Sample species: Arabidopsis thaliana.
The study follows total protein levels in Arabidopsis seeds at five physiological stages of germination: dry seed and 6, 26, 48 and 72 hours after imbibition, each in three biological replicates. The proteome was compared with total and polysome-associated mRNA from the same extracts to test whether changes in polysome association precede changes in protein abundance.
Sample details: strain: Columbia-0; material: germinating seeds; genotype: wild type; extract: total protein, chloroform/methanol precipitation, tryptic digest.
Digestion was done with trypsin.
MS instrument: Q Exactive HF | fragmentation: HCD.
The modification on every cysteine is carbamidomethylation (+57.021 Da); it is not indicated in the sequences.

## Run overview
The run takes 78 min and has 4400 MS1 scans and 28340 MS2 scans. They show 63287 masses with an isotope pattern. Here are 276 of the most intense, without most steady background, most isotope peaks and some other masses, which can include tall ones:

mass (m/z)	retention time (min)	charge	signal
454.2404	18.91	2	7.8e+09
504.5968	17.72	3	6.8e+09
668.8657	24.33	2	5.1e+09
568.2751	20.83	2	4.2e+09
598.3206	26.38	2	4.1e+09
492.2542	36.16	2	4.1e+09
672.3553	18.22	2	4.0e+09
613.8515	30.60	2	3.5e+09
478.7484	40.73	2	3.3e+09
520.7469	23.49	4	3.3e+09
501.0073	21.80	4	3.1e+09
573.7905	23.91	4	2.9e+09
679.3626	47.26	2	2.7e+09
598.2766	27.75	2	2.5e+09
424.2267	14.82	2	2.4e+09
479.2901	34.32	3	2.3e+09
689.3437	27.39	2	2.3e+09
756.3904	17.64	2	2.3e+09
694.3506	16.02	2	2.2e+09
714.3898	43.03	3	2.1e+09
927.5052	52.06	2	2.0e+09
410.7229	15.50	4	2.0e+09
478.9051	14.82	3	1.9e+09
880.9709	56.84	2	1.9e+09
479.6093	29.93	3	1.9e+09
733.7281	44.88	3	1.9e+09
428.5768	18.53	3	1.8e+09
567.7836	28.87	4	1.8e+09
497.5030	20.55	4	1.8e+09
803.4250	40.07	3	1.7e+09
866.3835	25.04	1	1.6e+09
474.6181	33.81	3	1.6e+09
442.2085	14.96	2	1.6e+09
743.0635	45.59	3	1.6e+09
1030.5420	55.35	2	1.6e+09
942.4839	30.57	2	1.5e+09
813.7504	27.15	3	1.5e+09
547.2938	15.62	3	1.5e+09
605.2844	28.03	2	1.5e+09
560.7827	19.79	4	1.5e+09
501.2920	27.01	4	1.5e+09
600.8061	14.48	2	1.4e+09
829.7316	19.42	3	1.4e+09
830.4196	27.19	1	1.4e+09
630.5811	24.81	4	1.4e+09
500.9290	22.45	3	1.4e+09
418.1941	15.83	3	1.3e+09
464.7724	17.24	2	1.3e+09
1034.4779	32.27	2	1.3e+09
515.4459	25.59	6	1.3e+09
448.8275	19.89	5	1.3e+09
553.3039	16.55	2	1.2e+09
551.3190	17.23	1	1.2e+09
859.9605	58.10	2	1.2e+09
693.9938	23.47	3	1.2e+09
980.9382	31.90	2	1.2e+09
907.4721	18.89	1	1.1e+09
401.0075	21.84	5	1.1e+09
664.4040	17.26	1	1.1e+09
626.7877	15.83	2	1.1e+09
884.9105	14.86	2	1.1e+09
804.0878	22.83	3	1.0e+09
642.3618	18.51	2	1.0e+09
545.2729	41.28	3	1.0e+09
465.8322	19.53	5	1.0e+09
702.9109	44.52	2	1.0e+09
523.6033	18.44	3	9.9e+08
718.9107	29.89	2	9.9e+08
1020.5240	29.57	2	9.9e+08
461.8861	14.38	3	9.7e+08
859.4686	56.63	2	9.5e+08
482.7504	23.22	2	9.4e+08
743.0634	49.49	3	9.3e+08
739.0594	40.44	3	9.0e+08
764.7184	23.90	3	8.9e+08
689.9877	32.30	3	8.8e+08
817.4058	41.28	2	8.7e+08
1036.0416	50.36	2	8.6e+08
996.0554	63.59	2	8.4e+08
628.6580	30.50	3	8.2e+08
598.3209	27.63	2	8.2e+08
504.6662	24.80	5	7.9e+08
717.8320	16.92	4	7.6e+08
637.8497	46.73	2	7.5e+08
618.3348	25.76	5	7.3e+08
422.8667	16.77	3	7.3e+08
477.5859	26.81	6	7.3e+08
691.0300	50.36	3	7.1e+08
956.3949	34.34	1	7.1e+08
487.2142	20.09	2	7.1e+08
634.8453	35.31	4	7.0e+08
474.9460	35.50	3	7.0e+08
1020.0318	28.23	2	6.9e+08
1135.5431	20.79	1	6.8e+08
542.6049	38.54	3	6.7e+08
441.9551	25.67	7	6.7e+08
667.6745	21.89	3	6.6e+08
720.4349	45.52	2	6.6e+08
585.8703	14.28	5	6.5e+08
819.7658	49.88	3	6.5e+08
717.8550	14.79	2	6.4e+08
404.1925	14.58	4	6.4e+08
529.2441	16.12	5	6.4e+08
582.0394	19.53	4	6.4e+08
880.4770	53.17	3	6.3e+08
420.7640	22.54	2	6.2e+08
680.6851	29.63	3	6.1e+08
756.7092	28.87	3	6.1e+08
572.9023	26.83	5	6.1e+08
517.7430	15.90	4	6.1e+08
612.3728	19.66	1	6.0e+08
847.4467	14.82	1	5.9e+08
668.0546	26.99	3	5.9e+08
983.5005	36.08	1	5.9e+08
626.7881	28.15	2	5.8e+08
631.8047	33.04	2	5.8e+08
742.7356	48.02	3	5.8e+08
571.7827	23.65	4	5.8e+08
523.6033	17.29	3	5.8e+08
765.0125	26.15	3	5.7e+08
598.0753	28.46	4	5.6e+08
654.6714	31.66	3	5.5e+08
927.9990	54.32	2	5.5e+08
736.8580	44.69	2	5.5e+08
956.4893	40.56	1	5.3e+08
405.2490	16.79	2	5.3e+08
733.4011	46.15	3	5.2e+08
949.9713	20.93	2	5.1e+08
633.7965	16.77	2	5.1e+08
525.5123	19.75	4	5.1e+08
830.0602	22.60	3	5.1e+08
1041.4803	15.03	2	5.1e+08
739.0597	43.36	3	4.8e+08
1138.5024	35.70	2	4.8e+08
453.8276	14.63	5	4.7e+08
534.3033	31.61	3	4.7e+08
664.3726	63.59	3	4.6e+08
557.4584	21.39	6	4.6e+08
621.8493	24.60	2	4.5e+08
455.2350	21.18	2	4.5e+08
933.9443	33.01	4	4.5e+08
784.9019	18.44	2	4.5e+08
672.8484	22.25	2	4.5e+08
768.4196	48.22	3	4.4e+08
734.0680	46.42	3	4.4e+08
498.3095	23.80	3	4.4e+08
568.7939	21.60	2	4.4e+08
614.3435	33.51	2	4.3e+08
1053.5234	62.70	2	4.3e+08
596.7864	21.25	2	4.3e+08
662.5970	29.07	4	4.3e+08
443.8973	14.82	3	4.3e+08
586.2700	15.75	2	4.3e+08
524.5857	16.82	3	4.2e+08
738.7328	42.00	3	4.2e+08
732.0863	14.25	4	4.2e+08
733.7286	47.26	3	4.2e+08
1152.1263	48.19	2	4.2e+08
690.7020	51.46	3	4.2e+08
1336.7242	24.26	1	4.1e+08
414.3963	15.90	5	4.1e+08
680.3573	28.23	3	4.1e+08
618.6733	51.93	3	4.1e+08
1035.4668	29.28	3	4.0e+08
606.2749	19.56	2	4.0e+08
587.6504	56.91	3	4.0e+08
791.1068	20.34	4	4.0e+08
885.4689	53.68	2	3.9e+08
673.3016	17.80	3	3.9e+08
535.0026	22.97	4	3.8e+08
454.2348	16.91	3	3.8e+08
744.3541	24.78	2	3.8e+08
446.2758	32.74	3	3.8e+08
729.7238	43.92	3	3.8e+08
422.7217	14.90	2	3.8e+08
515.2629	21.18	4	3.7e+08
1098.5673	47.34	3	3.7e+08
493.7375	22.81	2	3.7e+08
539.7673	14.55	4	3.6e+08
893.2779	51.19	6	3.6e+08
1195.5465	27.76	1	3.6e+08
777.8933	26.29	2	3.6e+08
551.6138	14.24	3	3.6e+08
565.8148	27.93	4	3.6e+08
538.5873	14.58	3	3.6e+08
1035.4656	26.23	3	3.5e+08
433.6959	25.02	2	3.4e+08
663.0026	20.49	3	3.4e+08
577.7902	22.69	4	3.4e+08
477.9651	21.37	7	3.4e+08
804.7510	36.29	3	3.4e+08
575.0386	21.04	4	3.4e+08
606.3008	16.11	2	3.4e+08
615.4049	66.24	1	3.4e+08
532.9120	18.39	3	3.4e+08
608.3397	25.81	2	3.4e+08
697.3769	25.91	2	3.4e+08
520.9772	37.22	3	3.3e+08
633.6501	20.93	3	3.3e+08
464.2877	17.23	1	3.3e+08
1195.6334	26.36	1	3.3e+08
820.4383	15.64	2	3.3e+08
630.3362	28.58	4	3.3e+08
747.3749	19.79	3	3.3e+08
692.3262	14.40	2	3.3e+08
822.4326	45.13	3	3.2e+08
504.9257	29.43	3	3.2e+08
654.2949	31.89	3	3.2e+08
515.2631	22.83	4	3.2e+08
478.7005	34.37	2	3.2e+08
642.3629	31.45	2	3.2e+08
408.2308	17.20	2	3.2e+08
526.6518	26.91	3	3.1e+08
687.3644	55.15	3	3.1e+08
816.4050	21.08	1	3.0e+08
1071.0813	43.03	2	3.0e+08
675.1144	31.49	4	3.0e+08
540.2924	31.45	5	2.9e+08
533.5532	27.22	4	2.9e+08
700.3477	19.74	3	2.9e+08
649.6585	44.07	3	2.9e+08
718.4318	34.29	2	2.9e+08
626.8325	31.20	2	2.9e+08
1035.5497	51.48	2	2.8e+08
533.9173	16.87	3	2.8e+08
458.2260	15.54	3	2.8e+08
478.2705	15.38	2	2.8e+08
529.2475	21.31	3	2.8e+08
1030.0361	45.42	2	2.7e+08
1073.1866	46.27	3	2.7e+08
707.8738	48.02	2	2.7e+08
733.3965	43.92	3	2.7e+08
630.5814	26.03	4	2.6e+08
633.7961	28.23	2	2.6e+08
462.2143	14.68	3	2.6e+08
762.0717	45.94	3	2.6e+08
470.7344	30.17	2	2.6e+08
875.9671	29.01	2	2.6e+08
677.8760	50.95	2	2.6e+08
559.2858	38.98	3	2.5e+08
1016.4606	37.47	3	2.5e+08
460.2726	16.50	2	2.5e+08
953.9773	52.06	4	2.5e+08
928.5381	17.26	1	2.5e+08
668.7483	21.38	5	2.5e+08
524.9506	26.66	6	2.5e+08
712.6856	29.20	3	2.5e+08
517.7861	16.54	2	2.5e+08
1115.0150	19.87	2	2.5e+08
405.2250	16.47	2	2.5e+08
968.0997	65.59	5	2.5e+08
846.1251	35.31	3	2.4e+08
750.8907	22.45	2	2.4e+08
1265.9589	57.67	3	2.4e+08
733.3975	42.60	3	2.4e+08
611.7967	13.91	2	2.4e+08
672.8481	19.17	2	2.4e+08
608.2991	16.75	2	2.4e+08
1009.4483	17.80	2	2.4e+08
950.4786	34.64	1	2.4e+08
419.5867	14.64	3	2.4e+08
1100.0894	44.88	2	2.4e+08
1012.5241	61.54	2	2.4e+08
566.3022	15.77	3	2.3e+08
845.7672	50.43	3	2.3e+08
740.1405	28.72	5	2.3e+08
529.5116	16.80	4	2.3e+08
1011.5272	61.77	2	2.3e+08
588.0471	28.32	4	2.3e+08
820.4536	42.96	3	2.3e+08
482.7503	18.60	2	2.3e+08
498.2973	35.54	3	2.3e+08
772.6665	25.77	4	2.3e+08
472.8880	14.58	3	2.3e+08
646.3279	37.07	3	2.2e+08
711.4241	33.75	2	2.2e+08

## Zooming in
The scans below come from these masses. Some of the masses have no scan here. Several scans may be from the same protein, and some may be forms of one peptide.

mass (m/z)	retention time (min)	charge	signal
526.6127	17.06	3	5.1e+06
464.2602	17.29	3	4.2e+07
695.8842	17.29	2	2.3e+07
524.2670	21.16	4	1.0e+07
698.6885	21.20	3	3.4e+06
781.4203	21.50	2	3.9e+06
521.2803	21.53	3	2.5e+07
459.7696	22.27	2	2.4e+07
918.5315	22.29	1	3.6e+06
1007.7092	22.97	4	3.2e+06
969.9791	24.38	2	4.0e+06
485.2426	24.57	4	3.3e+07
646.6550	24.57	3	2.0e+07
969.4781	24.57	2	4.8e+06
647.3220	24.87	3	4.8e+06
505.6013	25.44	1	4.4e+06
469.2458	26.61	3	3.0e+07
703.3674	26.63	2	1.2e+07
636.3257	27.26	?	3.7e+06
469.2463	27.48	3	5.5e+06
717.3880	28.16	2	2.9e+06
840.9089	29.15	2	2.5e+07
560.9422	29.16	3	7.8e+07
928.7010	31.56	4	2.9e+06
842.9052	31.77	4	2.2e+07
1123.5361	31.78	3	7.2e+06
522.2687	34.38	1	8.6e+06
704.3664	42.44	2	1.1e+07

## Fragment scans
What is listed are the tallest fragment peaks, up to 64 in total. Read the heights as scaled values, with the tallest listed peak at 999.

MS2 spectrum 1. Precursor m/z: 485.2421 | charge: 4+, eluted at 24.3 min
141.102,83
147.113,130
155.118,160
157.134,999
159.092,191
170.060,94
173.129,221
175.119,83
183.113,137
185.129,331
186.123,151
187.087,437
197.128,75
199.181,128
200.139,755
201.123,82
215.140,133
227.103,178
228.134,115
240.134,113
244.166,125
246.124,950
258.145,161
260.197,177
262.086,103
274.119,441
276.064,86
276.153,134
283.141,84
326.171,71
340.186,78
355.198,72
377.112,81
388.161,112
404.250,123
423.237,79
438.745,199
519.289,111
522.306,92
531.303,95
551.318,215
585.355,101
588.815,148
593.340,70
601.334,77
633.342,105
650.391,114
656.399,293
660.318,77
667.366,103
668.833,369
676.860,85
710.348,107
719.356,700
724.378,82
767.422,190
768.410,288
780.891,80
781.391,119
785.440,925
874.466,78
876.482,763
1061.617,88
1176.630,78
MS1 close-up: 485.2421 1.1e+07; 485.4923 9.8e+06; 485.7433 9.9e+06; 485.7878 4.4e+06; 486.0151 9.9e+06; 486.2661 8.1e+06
Assignment: SWNITCDGKPEVFKEK (confident, 99%)
Protein: F10B6.35 (Q9LQT7)
Peak assignments:
  147.11 y1
  159.09 immonium W
  246.12 a2
  258.15 y2-H2O
  274.12 b2
  276.15 y2
  326.17 internal-PEV
  355.20 internal-KPE
  377.11 internal-TCD
  388.16 b3
  404.25 y3
  438.75 y7 2+
  531.30 y9 2+
  551.32 y4
  588.82 y10 2+
  601.33 internal-PEVFK
  650.39 y5
  660.32 y11-NH3 2+
  668.83 y11 2+
  710.35 y12-H2O 2+
  719.36 y12 2+
  876.48 y7
  1176.63 y10

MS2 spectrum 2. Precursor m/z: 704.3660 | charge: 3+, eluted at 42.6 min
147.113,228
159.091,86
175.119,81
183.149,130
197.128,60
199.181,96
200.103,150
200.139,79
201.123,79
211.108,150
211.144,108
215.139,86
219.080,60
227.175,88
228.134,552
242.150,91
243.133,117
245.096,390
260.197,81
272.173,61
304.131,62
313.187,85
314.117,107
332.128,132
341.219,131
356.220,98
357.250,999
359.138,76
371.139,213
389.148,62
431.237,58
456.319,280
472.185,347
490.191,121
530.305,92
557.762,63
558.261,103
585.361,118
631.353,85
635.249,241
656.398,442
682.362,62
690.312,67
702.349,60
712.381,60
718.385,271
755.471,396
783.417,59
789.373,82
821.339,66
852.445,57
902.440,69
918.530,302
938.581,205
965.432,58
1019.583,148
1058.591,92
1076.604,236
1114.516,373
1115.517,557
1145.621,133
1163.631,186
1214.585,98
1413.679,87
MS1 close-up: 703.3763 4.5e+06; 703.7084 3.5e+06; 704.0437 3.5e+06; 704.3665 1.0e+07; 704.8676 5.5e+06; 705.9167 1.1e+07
Assignment: TINQEMAMSGKYVAEVPLK at M+2 (probable, 95%)
Protein: F10B6.35 (Q9LQT7)
Peak assignments:
  147.11 y1
  197.13 b2-H2O
  215.14 b2
  260.20 y2
  314.12 internal-EMA-H2O
  332.13 internal-EMA
  357.25 y3
  371.14 internal-QEM-H2O
  389.15 internal-QEM
  456.32 y4
  585.36 y5
  656.40 y6
  755.47 y7
  918.53 y8

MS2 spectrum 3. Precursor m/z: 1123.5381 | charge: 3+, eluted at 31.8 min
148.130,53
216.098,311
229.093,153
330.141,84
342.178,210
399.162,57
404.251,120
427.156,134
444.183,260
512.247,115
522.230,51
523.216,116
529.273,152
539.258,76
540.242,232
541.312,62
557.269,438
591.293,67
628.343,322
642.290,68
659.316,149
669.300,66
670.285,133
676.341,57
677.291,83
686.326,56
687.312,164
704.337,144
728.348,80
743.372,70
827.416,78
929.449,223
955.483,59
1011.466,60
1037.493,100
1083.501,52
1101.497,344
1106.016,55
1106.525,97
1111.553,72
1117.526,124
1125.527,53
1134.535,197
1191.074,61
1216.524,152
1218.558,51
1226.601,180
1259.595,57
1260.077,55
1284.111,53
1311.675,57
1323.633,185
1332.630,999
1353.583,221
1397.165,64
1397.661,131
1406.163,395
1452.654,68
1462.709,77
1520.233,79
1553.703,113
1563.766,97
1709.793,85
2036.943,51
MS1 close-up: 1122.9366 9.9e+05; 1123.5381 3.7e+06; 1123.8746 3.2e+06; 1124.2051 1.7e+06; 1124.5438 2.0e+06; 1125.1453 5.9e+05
Assignment: SQNNLFPDAIGHHVQGVTVHDGDWDSHGSIK at M+1 (confident, 99%)
Protein: F10B6.35 (Q9LQT7)
Peak assignments:
  216.10 b2
  229.09 internal-NN
  330.14 b3
  342.18 internal-NNL
  404.25 y4
  427.16 b4-NH3
  444.18 b4
  529.27 a5
  539.26 b5-H2O
  540.24 b5-NH3
  541.31 y5
  557.27 b5
  591.29 internal-PDAIGH
  628.34 y6
  676.34 a6
  677.29 y12 2+
  686.33 b6-H2O
  687.31 b6-NH3
  704.34 b6
  743.37 y7
  929.45 y8
  1037.49 y19 2+
  1101.50 y10
  1106.02 y20 2+
  1106.53 y20 2+ isotope
  1117.53 precursor-NH3 3+
  1134.54 y21 2+
  1191.07 y22 2+
  1216.52 y11
  1226.60 y23 2+
  1284.11 y24 2+
  1323.63 y25-H2O 2+
  1332.63 y25 2+
  1353.58 y12
  1397.17 y26-H2O 2+
  1397.66 y26-NH3 2+
  1406.16 y26 2+
  1452.65 y13
  1462.71 y27 2+
  1553.70 y14
  1709.79 y16

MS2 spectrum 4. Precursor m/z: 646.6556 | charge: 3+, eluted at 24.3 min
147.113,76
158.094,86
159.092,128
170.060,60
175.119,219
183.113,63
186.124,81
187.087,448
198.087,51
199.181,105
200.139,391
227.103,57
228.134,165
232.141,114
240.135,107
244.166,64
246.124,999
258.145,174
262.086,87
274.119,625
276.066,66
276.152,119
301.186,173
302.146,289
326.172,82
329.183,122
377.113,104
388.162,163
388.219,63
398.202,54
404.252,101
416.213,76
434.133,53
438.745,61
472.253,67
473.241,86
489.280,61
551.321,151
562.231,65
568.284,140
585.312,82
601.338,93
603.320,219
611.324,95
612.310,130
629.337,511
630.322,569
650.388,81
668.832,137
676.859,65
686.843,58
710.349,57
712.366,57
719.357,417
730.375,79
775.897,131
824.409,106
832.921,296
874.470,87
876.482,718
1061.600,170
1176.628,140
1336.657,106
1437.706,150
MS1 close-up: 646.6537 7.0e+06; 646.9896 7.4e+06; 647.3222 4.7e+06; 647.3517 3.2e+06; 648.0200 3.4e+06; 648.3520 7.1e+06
The same neutral mass as scan 1, in a different charge state and at about the same time. Recurring here: that scan's y3, y4, y5, y7, y7 2+, y10, y11 2+ and y12 2+.
Assignment: SWNITCDGKPEVFKEK (confident, 99%)
Protein: F10B6.35 (Q9LQT7)
Peak assignments:
  147.11 y1
  159.09 immonium W
  186.12 internal-GK
  200.14 internal-NI-CO
  227.10 internal-PE
  228.13 internal-NI
  246.12 a2
  258.15 y2-H2O
  262.09 internal-TC
  274.12 b2
  276.07 internal-CD
  276.15 y2
  326.17 internal-PEV
  329.18 internal-NIT
  377.11 internal-TCD
  388.16 b3
  398.20 internal-DGKP
  404.25 y3
  434.13 internal-TCDG
  438.75 y7 2+
  473.24 internal-PEVF
  551.32 y4
  601.34 internal-PEVFK
  650.39 y5
  668.83 y11 2+
  710.35 y12-H2O 2+
  719.36 y12 2+
  730.38 internal-PEVFKE
  775.90 y13 2+
  824.41 y14-NH3 2+
  832.92 y14 2+
  876.48 y7
  1061.60 y9
  1176.63 y10
  1336.66 y11
  1437.71 y12

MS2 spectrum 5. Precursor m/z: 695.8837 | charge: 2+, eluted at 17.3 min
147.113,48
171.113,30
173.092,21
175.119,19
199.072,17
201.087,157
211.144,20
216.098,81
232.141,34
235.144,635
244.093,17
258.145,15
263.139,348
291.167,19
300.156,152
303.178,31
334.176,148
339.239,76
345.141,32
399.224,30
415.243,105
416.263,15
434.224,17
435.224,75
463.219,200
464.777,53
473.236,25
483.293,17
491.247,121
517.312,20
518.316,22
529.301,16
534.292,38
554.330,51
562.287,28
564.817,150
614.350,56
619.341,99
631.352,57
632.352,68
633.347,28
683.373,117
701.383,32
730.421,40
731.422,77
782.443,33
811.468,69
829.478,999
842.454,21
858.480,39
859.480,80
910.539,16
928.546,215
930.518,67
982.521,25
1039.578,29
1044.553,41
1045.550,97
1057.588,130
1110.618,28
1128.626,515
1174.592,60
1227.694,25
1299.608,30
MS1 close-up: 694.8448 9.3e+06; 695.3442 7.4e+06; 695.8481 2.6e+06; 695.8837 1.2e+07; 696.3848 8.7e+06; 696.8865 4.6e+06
Assignment: YVAEVPLKGSAEK (confident, 99%)
Protein: F10B6.35 (Q9LQT7)
Peak assignments:
  147.11 y1
  171.11 internal-VA
  173.09 internal-AE-CO
  201.09 internal-AE
  211.14 internal-PL
  216.10 internal-GSA
  235.14 a2
  258.15 y2-H2O
  263.14 b2
  300.16 internal-VAE
  334.18 b3
  339.24 internal-PLK
  345.14 internal-GSAE
  399.22 internal-VAEV
  415.24 y8 2+
  434.22 y4
  435.22 a4
  463.22 b4
  464.78 y9 2+
  473.24 y5-H2O
  483.29 internal-PLKGS
  491.25 y5
  529.30 y10 2+
  534.29 a5
  554.33 internal-PLKGSA
  562.29 b5
  564.82 y11 2+
  614.35 y12 2+
  619.34 y6
  811.47 y8-H2O
  829.48 y8
  910.54 y9-H2O
  928.55 y9
  1039.58 y10-H2O
  1057.59 y10
  1110.62 y11-H2O
  1128.63 y11
  1227.69 y12

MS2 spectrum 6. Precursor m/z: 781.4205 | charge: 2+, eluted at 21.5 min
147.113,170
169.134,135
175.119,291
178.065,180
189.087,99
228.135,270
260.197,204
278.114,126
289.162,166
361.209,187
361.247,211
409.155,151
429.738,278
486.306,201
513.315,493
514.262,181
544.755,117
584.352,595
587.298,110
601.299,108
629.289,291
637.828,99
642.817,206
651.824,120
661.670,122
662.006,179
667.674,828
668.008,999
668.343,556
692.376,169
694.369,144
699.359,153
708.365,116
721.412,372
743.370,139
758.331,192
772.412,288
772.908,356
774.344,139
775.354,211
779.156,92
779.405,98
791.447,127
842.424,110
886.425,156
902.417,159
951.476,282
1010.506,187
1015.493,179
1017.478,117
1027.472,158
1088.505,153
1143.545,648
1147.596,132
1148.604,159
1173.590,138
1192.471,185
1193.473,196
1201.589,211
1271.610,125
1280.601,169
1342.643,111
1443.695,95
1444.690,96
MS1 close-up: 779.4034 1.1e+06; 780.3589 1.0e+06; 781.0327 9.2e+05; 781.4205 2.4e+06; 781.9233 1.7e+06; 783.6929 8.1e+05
Assignment: REIDDEKMALTLK (confident, 99%)
Protein: F10B6.35 (Q9LQT7)
Peak assignments:
  147.11 y1
  260.20 y2
  361.25 y3
  514.26 b4
  544.76 b9 2+
  601.30 b10 2+
  629.29 b5
  642.82 b11-H2O 2+
  651.82 b11 2+
  699.36 b12-H2O 2+
  708.37 b12 2+
  758.33 b6
  772.41 precursor-H2O 2+
  772.91 precursor-NH3 2+
  886.43 b7
  1088.51 b9
  1173.59 a10
  1201.59 b10

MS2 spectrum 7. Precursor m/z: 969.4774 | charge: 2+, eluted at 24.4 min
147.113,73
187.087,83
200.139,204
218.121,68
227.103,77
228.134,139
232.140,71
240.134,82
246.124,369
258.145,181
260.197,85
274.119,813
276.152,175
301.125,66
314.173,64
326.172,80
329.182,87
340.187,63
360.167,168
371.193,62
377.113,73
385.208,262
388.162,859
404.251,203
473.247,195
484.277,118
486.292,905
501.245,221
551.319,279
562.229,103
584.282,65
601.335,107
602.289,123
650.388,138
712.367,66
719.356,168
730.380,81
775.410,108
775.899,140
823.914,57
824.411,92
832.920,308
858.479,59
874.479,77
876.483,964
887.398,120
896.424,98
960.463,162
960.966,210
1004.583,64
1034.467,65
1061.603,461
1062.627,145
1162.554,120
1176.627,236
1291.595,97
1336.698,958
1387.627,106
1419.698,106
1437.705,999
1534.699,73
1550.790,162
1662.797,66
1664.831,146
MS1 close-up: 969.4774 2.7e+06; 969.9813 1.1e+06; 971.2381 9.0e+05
Same neutral mass as scan 1, at another charge and at about the same time. Recurring here: scan 1's b3, y1, y3, y4, y5, y7, y10 and y12 2+.
Assignment: SWNITCDGKPEVFKEK (confident, 99%)
Protein: F10B6.35 (Q9LQT7)
Peak assignments:
  147.11 y1
  200.14 internal-NI-CO
  227.10 internal-PE
  228.13 internal-NI
  246.12 a2
  258.15 y2-H2O
  274.12 b2
  326.17 internal-PEV
  329.18 internal-NIT
  360.17 a3
  377.11 internal-TCD
  388.16 b3
  404.25 y3
  473.25 a4
  501.25 b4
  551.32 y4
  584.28 b5-H2O
  601.34 internal-PEVFK
  602.29 b5
  650.39 y5
  719.36 y12 2+
  730.38 internal-PEVFKE
  775.90 y13 2+
  823.91 y14-H2O 2+
  824.41 y14-NH3 2+
  832.92 y14 2+
  858.48 y7-H2O
  876.48 y7
  896.42 b15 2+
  960.46 precursor-H2O 2+
  960.97 precursor-NH3 2+
  1004.58 y8
  1061.60 y9
  1176.63 y10
  1387.63 b12
  1419.70 y12-H2O
  1437.71 y12
  1534.70 b13
  1550.79 y13
  1662.80 b14
  1664.83 y14

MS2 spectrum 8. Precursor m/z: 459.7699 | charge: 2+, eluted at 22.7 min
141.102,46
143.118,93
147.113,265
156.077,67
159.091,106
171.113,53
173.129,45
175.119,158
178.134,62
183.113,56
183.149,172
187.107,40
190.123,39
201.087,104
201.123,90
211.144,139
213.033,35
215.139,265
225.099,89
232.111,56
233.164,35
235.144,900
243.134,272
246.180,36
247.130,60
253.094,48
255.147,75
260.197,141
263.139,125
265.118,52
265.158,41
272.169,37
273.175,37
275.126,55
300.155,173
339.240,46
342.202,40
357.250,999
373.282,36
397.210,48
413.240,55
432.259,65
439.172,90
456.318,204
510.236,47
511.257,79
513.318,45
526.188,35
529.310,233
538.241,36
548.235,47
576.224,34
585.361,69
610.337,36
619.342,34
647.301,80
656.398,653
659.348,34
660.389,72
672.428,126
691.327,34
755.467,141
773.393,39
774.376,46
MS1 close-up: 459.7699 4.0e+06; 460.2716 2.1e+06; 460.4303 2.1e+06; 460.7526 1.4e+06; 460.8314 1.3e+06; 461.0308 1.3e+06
Relative to scan 5, the neutral mass is about 472.23 Da lighter. Shared peaks include scan 5's b2 and y1. Shifted by that mass: that scan's y8 to 357.25 (y3 here), y9 to 456.32 (y4 here), y10 to 585.36 (y5 here), y11 to 656.40 (y6 here), y12 to 755.47 (y7 here).
Assignment: YVAEVPLK (confident, 99%)
Protein: F10B6.35 (Q9LQT7)
Peak assignments:
  143.12 internal-VA-CO
  147.11 y1
  171.11 internal-VA
  183.15 internal-PL-CO
  201.09 internal-AE
  211.14 internal-PL
  235.14 a2
  260.20 y2
  263.14 b2
  300.16 internal-VAE
  339.24 y3-H2O
  357.25 y3
  397.21 internal-AEVP
  456.32 y4
  585.36 y5
  656.40 y6
  755.47 y7

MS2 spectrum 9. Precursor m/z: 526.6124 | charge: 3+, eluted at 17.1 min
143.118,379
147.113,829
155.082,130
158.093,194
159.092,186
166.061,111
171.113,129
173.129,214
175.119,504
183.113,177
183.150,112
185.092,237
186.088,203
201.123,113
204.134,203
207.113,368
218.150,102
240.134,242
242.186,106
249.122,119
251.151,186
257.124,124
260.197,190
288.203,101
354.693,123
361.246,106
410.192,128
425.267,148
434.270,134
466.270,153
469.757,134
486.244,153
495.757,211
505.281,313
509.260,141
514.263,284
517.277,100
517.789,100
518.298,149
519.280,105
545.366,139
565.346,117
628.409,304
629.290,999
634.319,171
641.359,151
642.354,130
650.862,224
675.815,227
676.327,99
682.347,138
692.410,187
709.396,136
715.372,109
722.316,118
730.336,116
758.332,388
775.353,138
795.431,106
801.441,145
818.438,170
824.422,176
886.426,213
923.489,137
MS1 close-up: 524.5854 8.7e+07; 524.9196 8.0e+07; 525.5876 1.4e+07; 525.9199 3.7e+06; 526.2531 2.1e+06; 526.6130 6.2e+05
Relative to scan 6, this peptide measures about 15.99 Da heavier. Recurring here: that scan's b4, b5, b6, b7, y1, y2 and y3.
Assignment: REIDDEKM(ox)ALTLK (confident, 99%)
Protein: F10B6.35 (Q9LQT7)
Peak assignments:
  147.11 y1
  242.19 y2-H2O
  249.12 b4-NH3 2+
  260.20 y2
  361.25 y3
  466.27 y8-H2O 2+
  505.28 precursor-CH4SO 3+
  514.26 b4
  545.37 y5
  629.29 b5
  730.34 a6
  758.33 b6
  886.43 b7

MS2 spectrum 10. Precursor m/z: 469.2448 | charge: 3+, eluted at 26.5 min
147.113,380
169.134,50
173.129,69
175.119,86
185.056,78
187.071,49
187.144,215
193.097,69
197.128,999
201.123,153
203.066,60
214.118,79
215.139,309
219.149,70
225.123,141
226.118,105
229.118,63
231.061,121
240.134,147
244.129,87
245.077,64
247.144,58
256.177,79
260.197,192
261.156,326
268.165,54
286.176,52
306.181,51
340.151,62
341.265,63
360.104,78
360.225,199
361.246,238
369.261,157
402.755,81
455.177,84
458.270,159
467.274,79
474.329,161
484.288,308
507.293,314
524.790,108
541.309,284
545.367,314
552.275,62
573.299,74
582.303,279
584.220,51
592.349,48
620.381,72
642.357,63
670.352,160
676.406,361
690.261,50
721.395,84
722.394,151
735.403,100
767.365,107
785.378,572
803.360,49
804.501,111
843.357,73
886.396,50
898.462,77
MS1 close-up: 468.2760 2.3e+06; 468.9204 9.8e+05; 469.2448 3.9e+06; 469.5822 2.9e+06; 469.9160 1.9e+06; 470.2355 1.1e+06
Compared with scan 6, this peptide measures about 156.11 Da lighter. The peaks in common include that scan's y1, y2 and y3.
Assignment: EIDDEKMALTLK (probable, 90%)
Protein: F10B6.35 (Q9LQT7)
Peak assignments:
  147.11 y1
  215.14 a2
  225.12 b2-H2O
  260.20 y2
  268.17 internal-ALT-H2O
  286.18 internal-ALT
  340.15 b3-H2O
  360.10 internal-DDE
  361.25 y3
  402.76 y7 2+
  455.18 b4-H2O
  458.27 y8-H2O 2+
  467.27 y8 2+
  474.33 y4
  524.79 y9 2+
  545.37 y5
  573.30 y10-H2O 2+
  582.30 y10 2+
  584.22 b5-H2O
  676.41 y6
  804.50 y7
  843.36 b7-H2O

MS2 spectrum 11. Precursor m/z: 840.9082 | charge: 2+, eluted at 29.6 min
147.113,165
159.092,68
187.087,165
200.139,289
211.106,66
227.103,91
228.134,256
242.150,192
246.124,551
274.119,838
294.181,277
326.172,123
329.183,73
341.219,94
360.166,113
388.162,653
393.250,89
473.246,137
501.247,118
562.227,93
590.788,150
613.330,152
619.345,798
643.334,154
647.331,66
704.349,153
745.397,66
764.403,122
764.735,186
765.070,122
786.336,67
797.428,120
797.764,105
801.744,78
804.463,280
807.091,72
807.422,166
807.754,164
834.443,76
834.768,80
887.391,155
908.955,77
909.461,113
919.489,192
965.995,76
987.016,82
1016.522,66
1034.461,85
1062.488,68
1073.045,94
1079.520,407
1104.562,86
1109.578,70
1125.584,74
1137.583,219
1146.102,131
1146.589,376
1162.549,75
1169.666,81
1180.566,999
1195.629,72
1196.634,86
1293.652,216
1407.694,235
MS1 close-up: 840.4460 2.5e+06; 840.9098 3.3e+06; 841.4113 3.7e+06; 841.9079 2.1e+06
Compared with scan 1, the neutral mass is about 257.14 Da lighter. The peaks in common include that scan's b2, b3 and y1. Moved by the same mass, divided by the ion's charge: scan 1's y4 to 294.18 (y2 here), y5 to 393.25 (y3 here), y7 to 619.35 (y5 here), y10 to 919.49 (y8 here), y12 2+ to 590.79 (y10 2+ here).
Assignment: SWNITCDGKPEVFK (confident, 99%)
Protein: F10B6.35 (Q9LQT7)
Peak assignments:
  147.11 y1
  159.09 immonium W
  200.14 internal-NI-CO
  227.10 internal-PE
  228.13 internal-NI
  246.12 a2
  274.12 b2
  294.18 y2
  326.17 internal-PEV
  329.18 internal-NIT
  360.17 a3
  388.16 b3
  393.25 y3
  501.25 b4
  590.79 y10 2+
  619.35 y5
  647.33 y11 2+
  704.35 y12 2+
  804.46 y7
  919.49 y8
  1079.52 y9
  1162.55 y10-H2O
  1180.57 y10
  1293.65 y11
  1407.69 y12

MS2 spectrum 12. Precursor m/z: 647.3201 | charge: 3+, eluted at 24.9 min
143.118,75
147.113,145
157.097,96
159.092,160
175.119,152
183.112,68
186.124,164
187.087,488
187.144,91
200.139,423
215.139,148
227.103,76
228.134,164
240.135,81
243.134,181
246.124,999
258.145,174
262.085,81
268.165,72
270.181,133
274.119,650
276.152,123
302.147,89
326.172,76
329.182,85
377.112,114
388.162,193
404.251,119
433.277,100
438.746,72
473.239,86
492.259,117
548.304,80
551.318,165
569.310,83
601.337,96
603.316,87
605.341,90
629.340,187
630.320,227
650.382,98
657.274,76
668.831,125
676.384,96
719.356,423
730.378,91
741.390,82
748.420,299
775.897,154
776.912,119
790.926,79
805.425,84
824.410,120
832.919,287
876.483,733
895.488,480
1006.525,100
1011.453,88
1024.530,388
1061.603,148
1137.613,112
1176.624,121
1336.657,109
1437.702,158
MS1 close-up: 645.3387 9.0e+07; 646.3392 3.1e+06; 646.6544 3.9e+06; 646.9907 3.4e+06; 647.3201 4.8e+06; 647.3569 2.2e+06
Assignment: SWNITCDGKPEVFKEK at M+2 (confident, 99%)
Protein: F10B6.35 (Q9LQT7)
Peak assignments:
  147.11 y1
  159.09 immonium W
  186.12 internal-GK
  187.14 internal-IT-CO
  200.14 internal-NI-CO
  215.14 internal-IT
  227.10 internal-PE
  228.13 internal-NI
  246.12 a2
  258.15 y2-H2O
  262.09 internal-TC
  274.12 b2
  326.17 internal-PEV
  329.18 internal-NIT
  377.11 internal-TCD
  388.16 b3
  404.25 y3
  438.75 y7 2+
  473.24 internal-PEVF
  551.32 y4
  601.34 internal-PEVFK
  650.38 y5
  668.83 y11 2+
  719.36 y12 2+
  730.38 internal-PEVFKE
  775.90 y13 2+
  824.41 y14-NH3 2+
  832.92 y14 2+
  876.48 y7
  1061.60 y9
  1176.62 y10
  1336.66 y11
  1437.70 y12

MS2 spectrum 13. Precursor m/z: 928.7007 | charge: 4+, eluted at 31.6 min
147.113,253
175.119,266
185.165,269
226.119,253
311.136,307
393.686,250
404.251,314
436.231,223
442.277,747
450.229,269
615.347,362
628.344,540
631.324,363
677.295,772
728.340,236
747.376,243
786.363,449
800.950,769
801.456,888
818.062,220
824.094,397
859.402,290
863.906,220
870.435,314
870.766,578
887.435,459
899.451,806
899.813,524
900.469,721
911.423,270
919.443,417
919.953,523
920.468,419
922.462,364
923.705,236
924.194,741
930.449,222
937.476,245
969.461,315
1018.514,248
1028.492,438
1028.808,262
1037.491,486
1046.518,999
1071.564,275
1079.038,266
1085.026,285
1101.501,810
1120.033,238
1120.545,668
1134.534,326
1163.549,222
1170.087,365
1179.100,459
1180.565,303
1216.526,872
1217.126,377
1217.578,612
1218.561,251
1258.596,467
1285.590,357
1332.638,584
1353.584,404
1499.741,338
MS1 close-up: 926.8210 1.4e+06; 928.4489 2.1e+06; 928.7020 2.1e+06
Assignment: WRSQNNLFPDAIGHHVQGVTVHDGDWDSHGSIK at M+2 (confident, 99%)
Protein: F10B6.35 (Q9LQT7)
Peak assignments:
  147.11 y1
  393.69 b6 2+
  404.25 y4
  450.23 b7 2+
  628.34 y6
  677.30 y12 2+
  786.36 b6
  818.06 y23 3+
  870.44 b23 3+
  870.77 b23 3+ isotope
  887.44 b15 2+
  899.45 b7
  1037.49 y19 2+
  1046.52 b8
  1079.04 b19 2+
  1101.50 y10
  1134.53 y21 2+
  1170.09 b21-H2O 2+
  1179.10 b21 2+
  1216.53 y11
  1217.58 y23-H2O 2+
  1258.60 b10
  1332.64 y25 2+
  1353.58 y12
  1499.74 b13

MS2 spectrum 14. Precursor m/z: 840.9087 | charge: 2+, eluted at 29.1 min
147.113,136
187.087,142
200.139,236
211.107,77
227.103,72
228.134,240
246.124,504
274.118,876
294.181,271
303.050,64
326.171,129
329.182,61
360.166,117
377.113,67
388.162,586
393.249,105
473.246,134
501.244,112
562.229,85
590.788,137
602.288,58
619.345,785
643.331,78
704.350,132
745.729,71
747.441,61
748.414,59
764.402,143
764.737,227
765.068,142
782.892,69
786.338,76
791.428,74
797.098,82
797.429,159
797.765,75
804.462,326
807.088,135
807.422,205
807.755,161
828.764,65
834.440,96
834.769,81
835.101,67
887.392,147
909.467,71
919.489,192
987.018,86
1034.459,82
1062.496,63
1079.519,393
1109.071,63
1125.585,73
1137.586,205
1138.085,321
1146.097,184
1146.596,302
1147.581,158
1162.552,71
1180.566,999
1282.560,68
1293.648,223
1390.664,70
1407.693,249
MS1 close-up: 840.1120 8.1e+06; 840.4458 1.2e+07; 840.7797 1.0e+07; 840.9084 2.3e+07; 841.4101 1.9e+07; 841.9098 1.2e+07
The same precursor as scan 11. The peaks in common include that scan's y7, y8, y9, y10, y10 2+, y11, y12 and y12 2+.
Assignment: SWNITCDGKPEVFK (confident, 99%)
Protein: F10B6.35 (Q9LQT7)
Peak assignments:
  147.11 y1
  200.14 internal-NI-CO
  227.10 internal-PE
  228.13 internal-NI
  246.12 a2
  274.12 b2
  294.18 y2
  326.17 internal-PEV
  329.18 internal-NIT
  360.17 a3
  377.11 internal-TCD
  388.16 b3
  393.25 y3
  501.24 b4
  590.79 y10 2+
  602.29 b5
  619.35 y5
  704.35 y12 2+
  747.44 y6
  804.46 y7
  919.49 y8
  1062.50 y9-NH3
  1079.52 y9
  1162.55 y10-H2O
  1180.57 y10
  1293.65 y11
  1390.66 y12-NH3
  1407.69 y12

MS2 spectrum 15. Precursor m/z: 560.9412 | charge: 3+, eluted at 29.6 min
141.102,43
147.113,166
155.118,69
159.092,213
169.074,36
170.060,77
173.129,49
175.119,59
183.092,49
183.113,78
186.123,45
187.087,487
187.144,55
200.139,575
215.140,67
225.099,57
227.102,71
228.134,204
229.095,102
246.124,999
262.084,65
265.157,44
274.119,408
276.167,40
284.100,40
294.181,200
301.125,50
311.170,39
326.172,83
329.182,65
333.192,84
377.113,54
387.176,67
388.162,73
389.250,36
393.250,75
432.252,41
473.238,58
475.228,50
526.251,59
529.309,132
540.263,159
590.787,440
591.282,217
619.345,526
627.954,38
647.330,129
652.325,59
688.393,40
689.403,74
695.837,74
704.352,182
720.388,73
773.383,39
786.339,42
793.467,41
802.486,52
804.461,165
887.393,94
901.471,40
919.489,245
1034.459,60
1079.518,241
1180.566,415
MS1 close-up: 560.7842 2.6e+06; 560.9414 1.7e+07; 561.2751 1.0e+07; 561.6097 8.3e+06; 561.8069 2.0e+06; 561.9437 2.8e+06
Same neutral mass as scan 11, at another charge and at about the same time. Shared peaks include that scan's y5, y7, y8, y9, y10, y10 2+, y11 2+ and y12 2+.
Assignment: SWNITCDGKPEVFK (confident, 99%)
Protein: F10B6.35 (Q9LQT7)
Peak assignments:
  147.11 y1
  159.09 immonium W
  186.12 internal-GK
  187.14 internal-IT-CO
  200.14 internal-NI-CO
  215.14 internal-IT
  227.10 internal-PE
  228.13 internal-NI
  246.12 a2
  262.08 internal-TC
  274.12 b2
  294.18 y2
  311.17 internal-NIT-H2O
  326.17 internal-PEV
  329.18 internal-NIT
  377.11 internal-TCD
  388.16 b3
  393.25 y3
  473.24 internal-PEVF
  540.26 y9 2+
  590.79 y10 2+
  619.35 y5
  647.33 y11 2+
  695.84 y12-NH3 2+
  704.35 y12 2+
  804.46 y7
  901.47 y8-H2O
  919.49 y8
  1079.52 y9
  1180.57 y10

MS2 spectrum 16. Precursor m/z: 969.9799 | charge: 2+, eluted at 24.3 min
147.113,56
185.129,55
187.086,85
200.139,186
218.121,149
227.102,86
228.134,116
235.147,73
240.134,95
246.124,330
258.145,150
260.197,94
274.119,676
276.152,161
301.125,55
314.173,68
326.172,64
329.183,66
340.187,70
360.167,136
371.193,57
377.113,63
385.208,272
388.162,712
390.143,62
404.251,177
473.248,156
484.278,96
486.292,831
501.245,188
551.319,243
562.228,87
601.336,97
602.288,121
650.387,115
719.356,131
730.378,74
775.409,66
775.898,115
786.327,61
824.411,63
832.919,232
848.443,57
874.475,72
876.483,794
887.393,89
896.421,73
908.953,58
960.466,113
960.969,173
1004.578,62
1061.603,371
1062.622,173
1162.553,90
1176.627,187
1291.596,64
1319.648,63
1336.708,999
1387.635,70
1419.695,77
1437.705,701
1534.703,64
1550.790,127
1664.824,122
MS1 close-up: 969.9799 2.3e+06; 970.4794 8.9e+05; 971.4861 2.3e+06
Assignment: SWNITCDGKPEVFKEK at M+1 (confident, 99%)
Protein: F10B6.35 (Q9LQT7)
Peak assignments:
  147.11 y1
  200.14 internal-NI-CO
  227.10 internal-PE
  228.13 internal-NI
  246.12 a2
  258.15 y2-H2O
  274.12 b2
  276.15 y2
  326.17 internal-PEV
  329.18 internal-NIT
  360.17 a3
  377.11 internal-TCD
  388.16 b3
  404.25 y3
  473.25 a4
  501.25 b4
  551.32 y4
  601.34 internal-PEVFK
  602.29 b5
  650.39 y5
  719.36 y12 2+
  730.38 internal-PEVFKE
  775.90 y13 2+
  824.41 y14-NH3 2+
  832.92 y14 2+
  876.48 y7
  896.42 b15 2+
  960.47 precursor-H2O 2+
  960.97 precursor-NH3 2+
  1004.58 y8
  1061.60 y9
  1176.63 y10
  1387.64 b12
  1419.70 y12-H2O
  1437.71 y12
  1534.70 b13
  1550.79 y13
  1664.82 y14

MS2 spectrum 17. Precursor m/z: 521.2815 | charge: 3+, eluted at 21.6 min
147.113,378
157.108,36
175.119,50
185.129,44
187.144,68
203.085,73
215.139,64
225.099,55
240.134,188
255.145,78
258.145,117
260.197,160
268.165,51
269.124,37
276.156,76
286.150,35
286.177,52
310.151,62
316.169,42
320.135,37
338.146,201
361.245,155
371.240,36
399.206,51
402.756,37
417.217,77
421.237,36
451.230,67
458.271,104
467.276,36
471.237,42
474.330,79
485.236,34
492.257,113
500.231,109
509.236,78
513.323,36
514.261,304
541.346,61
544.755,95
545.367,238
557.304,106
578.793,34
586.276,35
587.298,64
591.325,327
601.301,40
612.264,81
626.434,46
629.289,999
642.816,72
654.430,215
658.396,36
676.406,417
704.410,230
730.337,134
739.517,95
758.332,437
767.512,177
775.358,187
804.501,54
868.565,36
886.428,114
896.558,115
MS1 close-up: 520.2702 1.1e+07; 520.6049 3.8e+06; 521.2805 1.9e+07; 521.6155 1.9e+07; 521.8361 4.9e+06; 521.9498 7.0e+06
The same neutral mass as scan 6, at another charge and at about the same time. Recurring here: scan 6's b5, b6, b7, b9 2+, b10 2+, y1, y2 and y3.
Assignment: REIDDEKMALTLK (confident, 99%)
Protein: F10B6.35 (Q9LQT7)
Peak assignments:
  147.11 y1
  185.13 internal-AL
  187.14 internal-LT-CO
  203.09 internal-MA
  215.14 internal-LT
  240.13 internal-EK-H2O
  258.15 internal-EK
  260.20 y2
  268.17 internal-ALT-H2O
  269.12 b2-NH3
  286.15 b2
  286.18 internal-ALT
  316.17 internal-MAL
  361.25 y3
  371.24 a3
  402.76 y7 2+
  417.22 internal-MALT
  458.27 y8-H2O 2+
  467.28 y8 2+
  474.33 y4
  500.23 b8-H2O 2+
  509.24 b8 2+
  514.26 b4
  544.76 b9 2+
  545.37 y5
  601.30 b10 2+
  612.26 b5-NH3
  629.29 b5
  642.82 b11-H2O 2+
  658.40 y6-H2O
  676.41 y6
  730.34 a6
  758.33 b6
  804.50 y7
  886.43 b7

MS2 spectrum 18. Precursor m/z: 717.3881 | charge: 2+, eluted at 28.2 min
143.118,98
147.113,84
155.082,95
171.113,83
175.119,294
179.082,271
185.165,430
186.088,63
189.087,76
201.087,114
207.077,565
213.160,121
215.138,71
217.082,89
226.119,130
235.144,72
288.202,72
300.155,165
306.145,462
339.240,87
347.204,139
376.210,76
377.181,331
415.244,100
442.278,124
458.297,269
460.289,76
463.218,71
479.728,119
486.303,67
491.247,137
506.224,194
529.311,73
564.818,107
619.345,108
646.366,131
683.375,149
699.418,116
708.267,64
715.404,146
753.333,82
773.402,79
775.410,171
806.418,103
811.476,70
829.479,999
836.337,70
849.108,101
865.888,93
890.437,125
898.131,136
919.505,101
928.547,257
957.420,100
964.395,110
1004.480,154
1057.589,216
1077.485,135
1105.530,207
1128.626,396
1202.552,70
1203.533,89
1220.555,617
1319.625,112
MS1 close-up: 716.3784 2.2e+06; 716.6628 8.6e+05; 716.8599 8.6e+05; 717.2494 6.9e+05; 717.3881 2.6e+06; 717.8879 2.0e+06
Against scan 5, this peptide measures about 43.01 Da heavier. The peaks in common include scan 5's y5, y6, y8, y8 2+, y9, y10, y11 and y11 2+. Shifted by that mass: scan 5's b2 to 306.15, b3 to 377.18, b4 to 506.22.
Assignment: (carb)-YVAEVPLKGSAEK (likely, 80%)
Protein: F10B6.35 (Q9LQT7), if the peptide is right
Peak assignments:
  143.12 internal-VA-CO
  147.11 y1
  171.11 internal-VA
  179.08 a1
  201.09 internal-AE
  207.08 b1
  300.16 internal-VAE
  306.15 b2
  339.24 internal-PLK
  377.18 b3
  415.24 y8 2+
  491.25 y5
  506.22 b4
  564.82 y11 2+
  619.35 y6
  715.40 y7-NH3
  811.48 y8-H2O
  829.48 y8
  928.55 y9
  1057.59 y10
  1128.63 y11

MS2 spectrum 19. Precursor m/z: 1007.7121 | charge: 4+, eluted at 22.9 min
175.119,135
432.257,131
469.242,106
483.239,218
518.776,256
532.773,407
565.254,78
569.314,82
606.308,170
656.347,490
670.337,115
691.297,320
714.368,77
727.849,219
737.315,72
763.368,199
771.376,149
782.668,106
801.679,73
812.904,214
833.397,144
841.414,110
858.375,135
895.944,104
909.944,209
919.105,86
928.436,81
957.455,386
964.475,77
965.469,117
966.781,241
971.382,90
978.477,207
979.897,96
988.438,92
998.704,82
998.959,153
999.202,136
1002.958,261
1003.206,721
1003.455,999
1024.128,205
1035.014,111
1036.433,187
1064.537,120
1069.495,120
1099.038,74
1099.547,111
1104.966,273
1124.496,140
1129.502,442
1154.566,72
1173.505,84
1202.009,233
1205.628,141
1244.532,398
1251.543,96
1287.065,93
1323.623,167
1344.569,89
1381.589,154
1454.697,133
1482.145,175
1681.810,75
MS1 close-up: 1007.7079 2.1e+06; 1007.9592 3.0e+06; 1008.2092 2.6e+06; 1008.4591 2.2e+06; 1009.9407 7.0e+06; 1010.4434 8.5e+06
Assignment: KWRNENHVFQDAVGHHIQGCTMHDGDWDSHGSIR at M+1 (confident, 99%)
Protein: F10B6.35 (Q9LQT7)
Peak assignments:
  175.12 y1
  432.26 y4
  483.24 b7 2+
  532.77 b8 2+
  565.25 y10 2+
  569.31 y5
  606.31 b9 2+
  656.35 y6
  670.34 b10 2+
  691.30 y12 2+
  714.37 b5
  727.85 b11 2+
  763.37 b12 2+
  771.38 y7
  782.67 y20 3+
  801.68 y21 3+
  812.90 b13 2+
  841.41 b14 2+
  858.38 y23 3+
  909.94 b15 2+
  928.44 b23 3+
  957.46 y8
  965.47 b7
  966.78 b24 3+
  971.38 y17-NH3 2+
  978.48 b16 2+
  979.90 y17 2+
  1002.96 precursor-H2O 4+
  1003.21 precursor-NH3 4+
  1003.46 precursor-NH3 4+ isotope
  1024.13 b26 3+
  1035.01 b17 2+
  1036.43 y18 2+
  1064.54 b8
  1099.04 b18 2+
  1099.55 b18 2+ isotope
  1104.97 y19 2+
  1124.50 b28 3+
  1129.50 y10
  1173.51 y20 2+
  1202.01 y21 2+
  1244.53 y11
  1251.54 y22 2+
  1287.07 y23 2+
  1323.62 b22 2+
  1344.57 y24 2+
  1381.59 y12
  1454.70 b11
  1482.15 y26 2+
  1681.81 b14

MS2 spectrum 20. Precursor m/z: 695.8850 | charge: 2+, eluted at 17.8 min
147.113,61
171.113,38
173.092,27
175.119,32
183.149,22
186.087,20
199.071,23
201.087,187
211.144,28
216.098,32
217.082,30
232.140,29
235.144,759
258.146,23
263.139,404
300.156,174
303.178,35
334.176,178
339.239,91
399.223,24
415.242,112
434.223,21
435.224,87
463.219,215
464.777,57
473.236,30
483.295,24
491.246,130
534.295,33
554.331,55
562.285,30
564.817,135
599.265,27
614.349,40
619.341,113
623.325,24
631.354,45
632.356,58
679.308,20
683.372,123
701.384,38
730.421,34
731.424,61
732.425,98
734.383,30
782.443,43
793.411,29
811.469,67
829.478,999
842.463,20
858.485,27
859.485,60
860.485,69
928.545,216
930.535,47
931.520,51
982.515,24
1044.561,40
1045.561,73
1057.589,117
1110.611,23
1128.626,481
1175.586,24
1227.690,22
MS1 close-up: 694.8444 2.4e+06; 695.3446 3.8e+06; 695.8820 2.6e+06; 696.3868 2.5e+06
Same precursor as scan 5. Recurring here: scan 5's y8 2+, y9, y9 2+, y10, y11, y11 2+, y12 and y12 2+.
Assignment: YVAEVPLKGSAEK (confident, 99%)
Protein: F10B6.35 (Q9LQT7)
Peak assignments:
  147.11 y1
  171.11 internal-VA
  173.09 internal-AE-CO
  183.15 internal-PL-CO
  201.09 internal-AE
  211.14 internal-PL
  216.10 internal-GSA
  235.14 a2
  258.15 y2-H2O
  263.14 b2
  300.16 internal-VAE
  334.18 b3
  339.24 internal-PLK
  399.22 internal-VAEV
  415.24 y8 2+
  434.22 y4
  435.22 a4
  463.22 b4
  464.78 y9 2+
  473.24 y5-H2O
  483.30 internal-PLKGS
  491.25 y5
  534.30 a5
  554.33 internal-PLKGSA
  562.29 b5
  564.82 y11 2+
  614.35 y12 2+
  619.34 y6
  732.43 y7
  811.47 y8-H2O
  829.48 y8
  928.55 y9
  1057.59 y10
  1110.61 y11-H2O
  1128.63 y11
  1227.69 y12

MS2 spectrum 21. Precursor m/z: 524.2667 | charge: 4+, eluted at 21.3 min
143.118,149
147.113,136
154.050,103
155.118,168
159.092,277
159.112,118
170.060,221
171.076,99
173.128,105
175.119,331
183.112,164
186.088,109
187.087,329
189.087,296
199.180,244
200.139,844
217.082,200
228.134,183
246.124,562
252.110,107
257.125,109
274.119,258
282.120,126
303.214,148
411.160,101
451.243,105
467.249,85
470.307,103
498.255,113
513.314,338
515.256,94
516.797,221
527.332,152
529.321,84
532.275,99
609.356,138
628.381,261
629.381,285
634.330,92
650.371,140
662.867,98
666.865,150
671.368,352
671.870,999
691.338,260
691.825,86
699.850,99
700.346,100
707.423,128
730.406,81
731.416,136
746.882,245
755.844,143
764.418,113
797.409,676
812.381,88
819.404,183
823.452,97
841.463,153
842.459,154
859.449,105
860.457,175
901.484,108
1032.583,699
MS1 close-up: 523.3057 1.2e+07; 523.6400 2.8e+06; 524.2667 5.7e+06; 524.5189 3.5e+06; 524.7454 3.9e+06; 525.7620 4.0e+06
Compared with scan 4, this peptide measures about 156.09 Da heavier. Shared peaks include scan 4's b2. Moved by the same mass, divided by the ion's charge: that scan's y1 to 303.21 (y2 here), y4 to 707.42 (y5 here), y7 to 1032.58 (y8 here), y7 2+ to 516.80 (y8 2+ here), y11 2+ to 746.88 (y12 2+ here).
Assignment: SWNITCDGKPEVFKEKR (confident, 99%)
Protein: F10B6.35 (Q9LQT7)
Peak assignments:
  159.09 immonium W
  175.12 y1
  246.12 a2
  274.12 b2
  303.21 y2
  498.26 y12 3+
  516.80 y8 2+
  609.36 y10 2+
  666.87 y11 2+
  707.42 y5
  746.88 y12 2+
  797.41 y13 2+
  1032.58 y8

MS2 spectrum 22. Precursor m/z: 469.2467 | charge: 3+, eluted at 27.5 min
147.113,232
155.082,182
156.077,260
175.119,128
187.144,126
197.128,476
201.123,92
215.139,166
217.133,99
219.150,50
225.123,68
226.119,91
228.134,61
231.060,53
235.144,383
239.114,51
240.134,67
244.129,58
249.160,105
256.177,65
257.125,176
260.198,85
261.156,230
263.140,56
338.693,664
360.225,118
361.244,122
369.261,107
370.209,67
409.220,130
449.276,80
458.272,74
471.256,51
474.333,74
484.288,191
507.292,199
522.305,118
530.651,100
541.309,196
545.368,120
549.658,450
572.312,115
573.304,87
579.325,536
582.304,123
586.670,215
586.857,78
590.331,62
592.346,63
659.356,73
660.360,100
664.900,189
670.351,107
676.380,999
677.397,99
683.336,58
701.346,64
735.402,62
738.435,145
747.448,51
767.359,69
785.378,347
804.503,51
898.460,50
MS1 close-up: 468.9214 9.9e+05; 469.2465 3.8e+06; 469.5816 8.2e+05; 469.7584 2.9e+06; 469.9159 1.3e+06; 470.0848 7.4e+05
Same precursor as scan 10. The peaks in common include that scan's y1, y2, y3, y4, y5, y7 and y10 2+.
Assignment: EIDDEKMALTLK (probable, 90%)
Protein: F10B6.35 (Q9LQT7)
Peak assignments:
  147.11 y1
  215.14 a2
  225.12 b2-H2O
  260.20 y2
  361.24 y3
  458.27 y8-H2O 2+
  474.33 y4
  545.37 y5
  573.30 y10-H2O 2+
  582.30 y10 2+
  804.50 y7
Probable second peptide in the scan: YVPGISFR/2 at m/z 469.76, with y1 175.12, b2 263.14, y3 409.22, y4 522.31, y5 579.33, y6 676.38

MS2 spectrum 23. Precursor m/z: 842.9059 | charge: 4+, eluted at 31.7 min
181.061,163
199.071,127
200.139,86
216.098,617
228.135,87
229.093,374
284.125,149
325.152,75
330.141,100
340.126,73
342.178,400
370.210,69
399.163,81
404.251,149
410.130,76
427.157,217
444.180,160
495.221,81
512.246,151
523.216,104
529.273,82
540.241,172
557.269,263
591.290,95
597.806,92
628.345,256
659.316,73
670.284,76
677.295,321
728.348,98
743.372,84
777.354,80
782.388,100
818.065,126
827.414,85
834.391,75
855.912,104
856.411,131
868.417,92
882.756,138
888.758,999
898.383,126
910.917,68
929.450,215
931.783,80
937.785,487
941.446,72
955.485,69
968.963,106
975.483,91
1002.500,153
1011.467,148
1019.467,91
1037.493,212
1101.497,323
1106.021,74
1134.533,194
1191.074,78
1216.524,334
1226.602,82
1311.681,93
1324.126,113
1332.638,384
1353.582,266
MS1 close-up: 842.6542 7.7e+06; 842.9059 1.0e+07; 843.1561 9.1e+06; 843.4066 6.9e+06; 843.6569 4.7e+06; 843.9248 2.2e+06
Assignment: SQNNLFPDAIGHHVQGVTVHDGDWDSHGSIK at M+1 (confident, 99%)
Protein: F10B6.35 (Q9LQT7)
Peak assignments:
  199.07 b2-NH3
  200.14 internal-NL-CO
  216.10 b2
  228.14 internal-NL
  229.09 internal-NN
  284.13 internal-PDA
  330.14 b3
  340.13 internal-DSH
  342.18 internal-NNL
  404.25 y4
  427.16 b4-NH3
  444.18 b4
  529.27 a5
  540.24 b5-NH3
  557.27 b5
  591.29 internal-PDAIGH
  628.35 y6
  677.30 y12 2+
  743.37 y7
  777.35 y14 2+
  818.07 y23 3+
  856.41 y24 3+
  888.76 y25 3+
  910.92 y17-NH3 2+
  929.45 y8
  937.79 y26 3+
  968.96 y18 2+
  975.48 y27 3+
  1037.49 y19 2+
  1101.50 y10
  1106.02 y20 2+
  1134.53 y21 2+
  1191.07 y22 2+
  1216.52 y11
  1226.60 y23 2+
  1324.13 y25-NH3 2+
  1332.64 y25 2+
  1353.58 y12

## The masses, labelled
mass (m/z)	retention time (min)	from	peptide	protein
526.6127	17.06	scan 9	REIDDEKM(ox)ALTLK	F10B6.35 (Q9LQT7)
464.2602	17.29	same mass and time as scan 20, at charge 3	YVAEVPLKGSAEK	F10B6.35 (Q9LQT7)
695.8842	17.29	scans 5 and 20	YVAEVPLKGSAEK	F10B6.35 (Q9LQT7)
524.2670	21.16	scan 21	SWNITCDGKPEVFKEKR	F10B6.35 (Q9LQT7)
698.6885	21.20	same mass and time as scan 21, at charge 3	SWNITCDGKPEVFKEKR	F10B6.35 (Q9LQT7)
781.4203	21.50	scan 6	REIDDEKMALTLK	F10B6.35 (Q9LQT7)
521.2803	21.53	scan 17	REIDDEKMALTLK	F10B6.35 (Q9LQT7)
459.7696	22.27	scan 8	YVAEVPLK	F10B6.35 (Q9LQT7)
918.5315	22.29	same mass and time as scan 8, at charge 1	YVAEVPLK	F10B6.35 (Q9LQT7)
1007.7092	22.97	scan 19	KWRNENHVFQDAVGHHIQGCTMHDGDWDSHGSIR at M+1	F10B6.35 (Q9LQT7)
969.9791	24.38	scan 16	SWNITCDGKPEVFKEK at M+1	F10B6.35 (Q9LQT7)
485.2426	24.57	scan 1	SWNITCDGKPEVFKEK	F10B6.35 (Q9LQT7)
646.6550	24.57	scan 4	SWNITCDGKPEVFKEK	F10B6.35 (Q9LQT7)
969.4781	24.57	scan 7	SWNITCDGKPEVFKEK	F10B6.35 (Q9LQT7)
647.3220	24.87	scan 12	SWNITCDGKPEVFKEK at M+2	F10B6.35 (Q9LQT7)
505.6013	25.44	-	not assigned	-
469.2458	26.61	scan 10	EIDDEKMALTLK	F10B6.35 (Q9LQT7)
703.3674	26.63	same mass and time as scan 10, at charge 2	EIDDEKMALTLK	F10B6.35 (Q9LQT7)
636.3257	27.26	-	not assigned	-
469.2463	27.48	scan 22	EIDDEKMALTLK	F10B6.35 (Q9LQT7)
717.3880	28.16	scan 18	(carb)-YVAEVPLKGSAEK (uncertain)	F10B6.35 (Q9LQT7), if the peptide is right
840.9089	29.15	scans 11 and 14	SWNITCDGKPEVFK	F10B6.35 (Q9LQT7)
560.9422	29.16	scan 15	SWNITCDGKPEVFK	F10B6.35 (Q9LQT7)
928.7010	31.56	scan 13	WRSQNNLFPDAIGHHVQGVTVHDGDWDSHGSIK at M+2	F10B6.35 (Q9LQT7)
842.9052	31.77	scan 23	SQNNLFPDAIGHHVQGVTVHDGDWDSHGSIK at M+1	F10B6.35 (Q9LQT7)
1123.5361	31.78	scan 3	SQNNLFPDAIGHHVQGVTVHDGDWDSHGSIK at M+1	F10B6.35 (Q9LQT7)
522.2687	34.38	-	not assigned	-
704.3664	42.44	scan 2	TINQEMAMSGKYVAEVPLK at M+2	F10B6.35 (Q9LQT7)

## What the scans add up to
- Scans 1, 2, 3, 4, 5, 6, 7, 8, 9, 10, 11, 12, 13, 14, 15, 16, 17, 19, 20, 21, 22 and 23: 11 peptides of F10B6.35 (Q9LQT7). These scans cover residues 308-370, 402-425 and 430-462 of its 561 residues. Scan 18 may belong here too.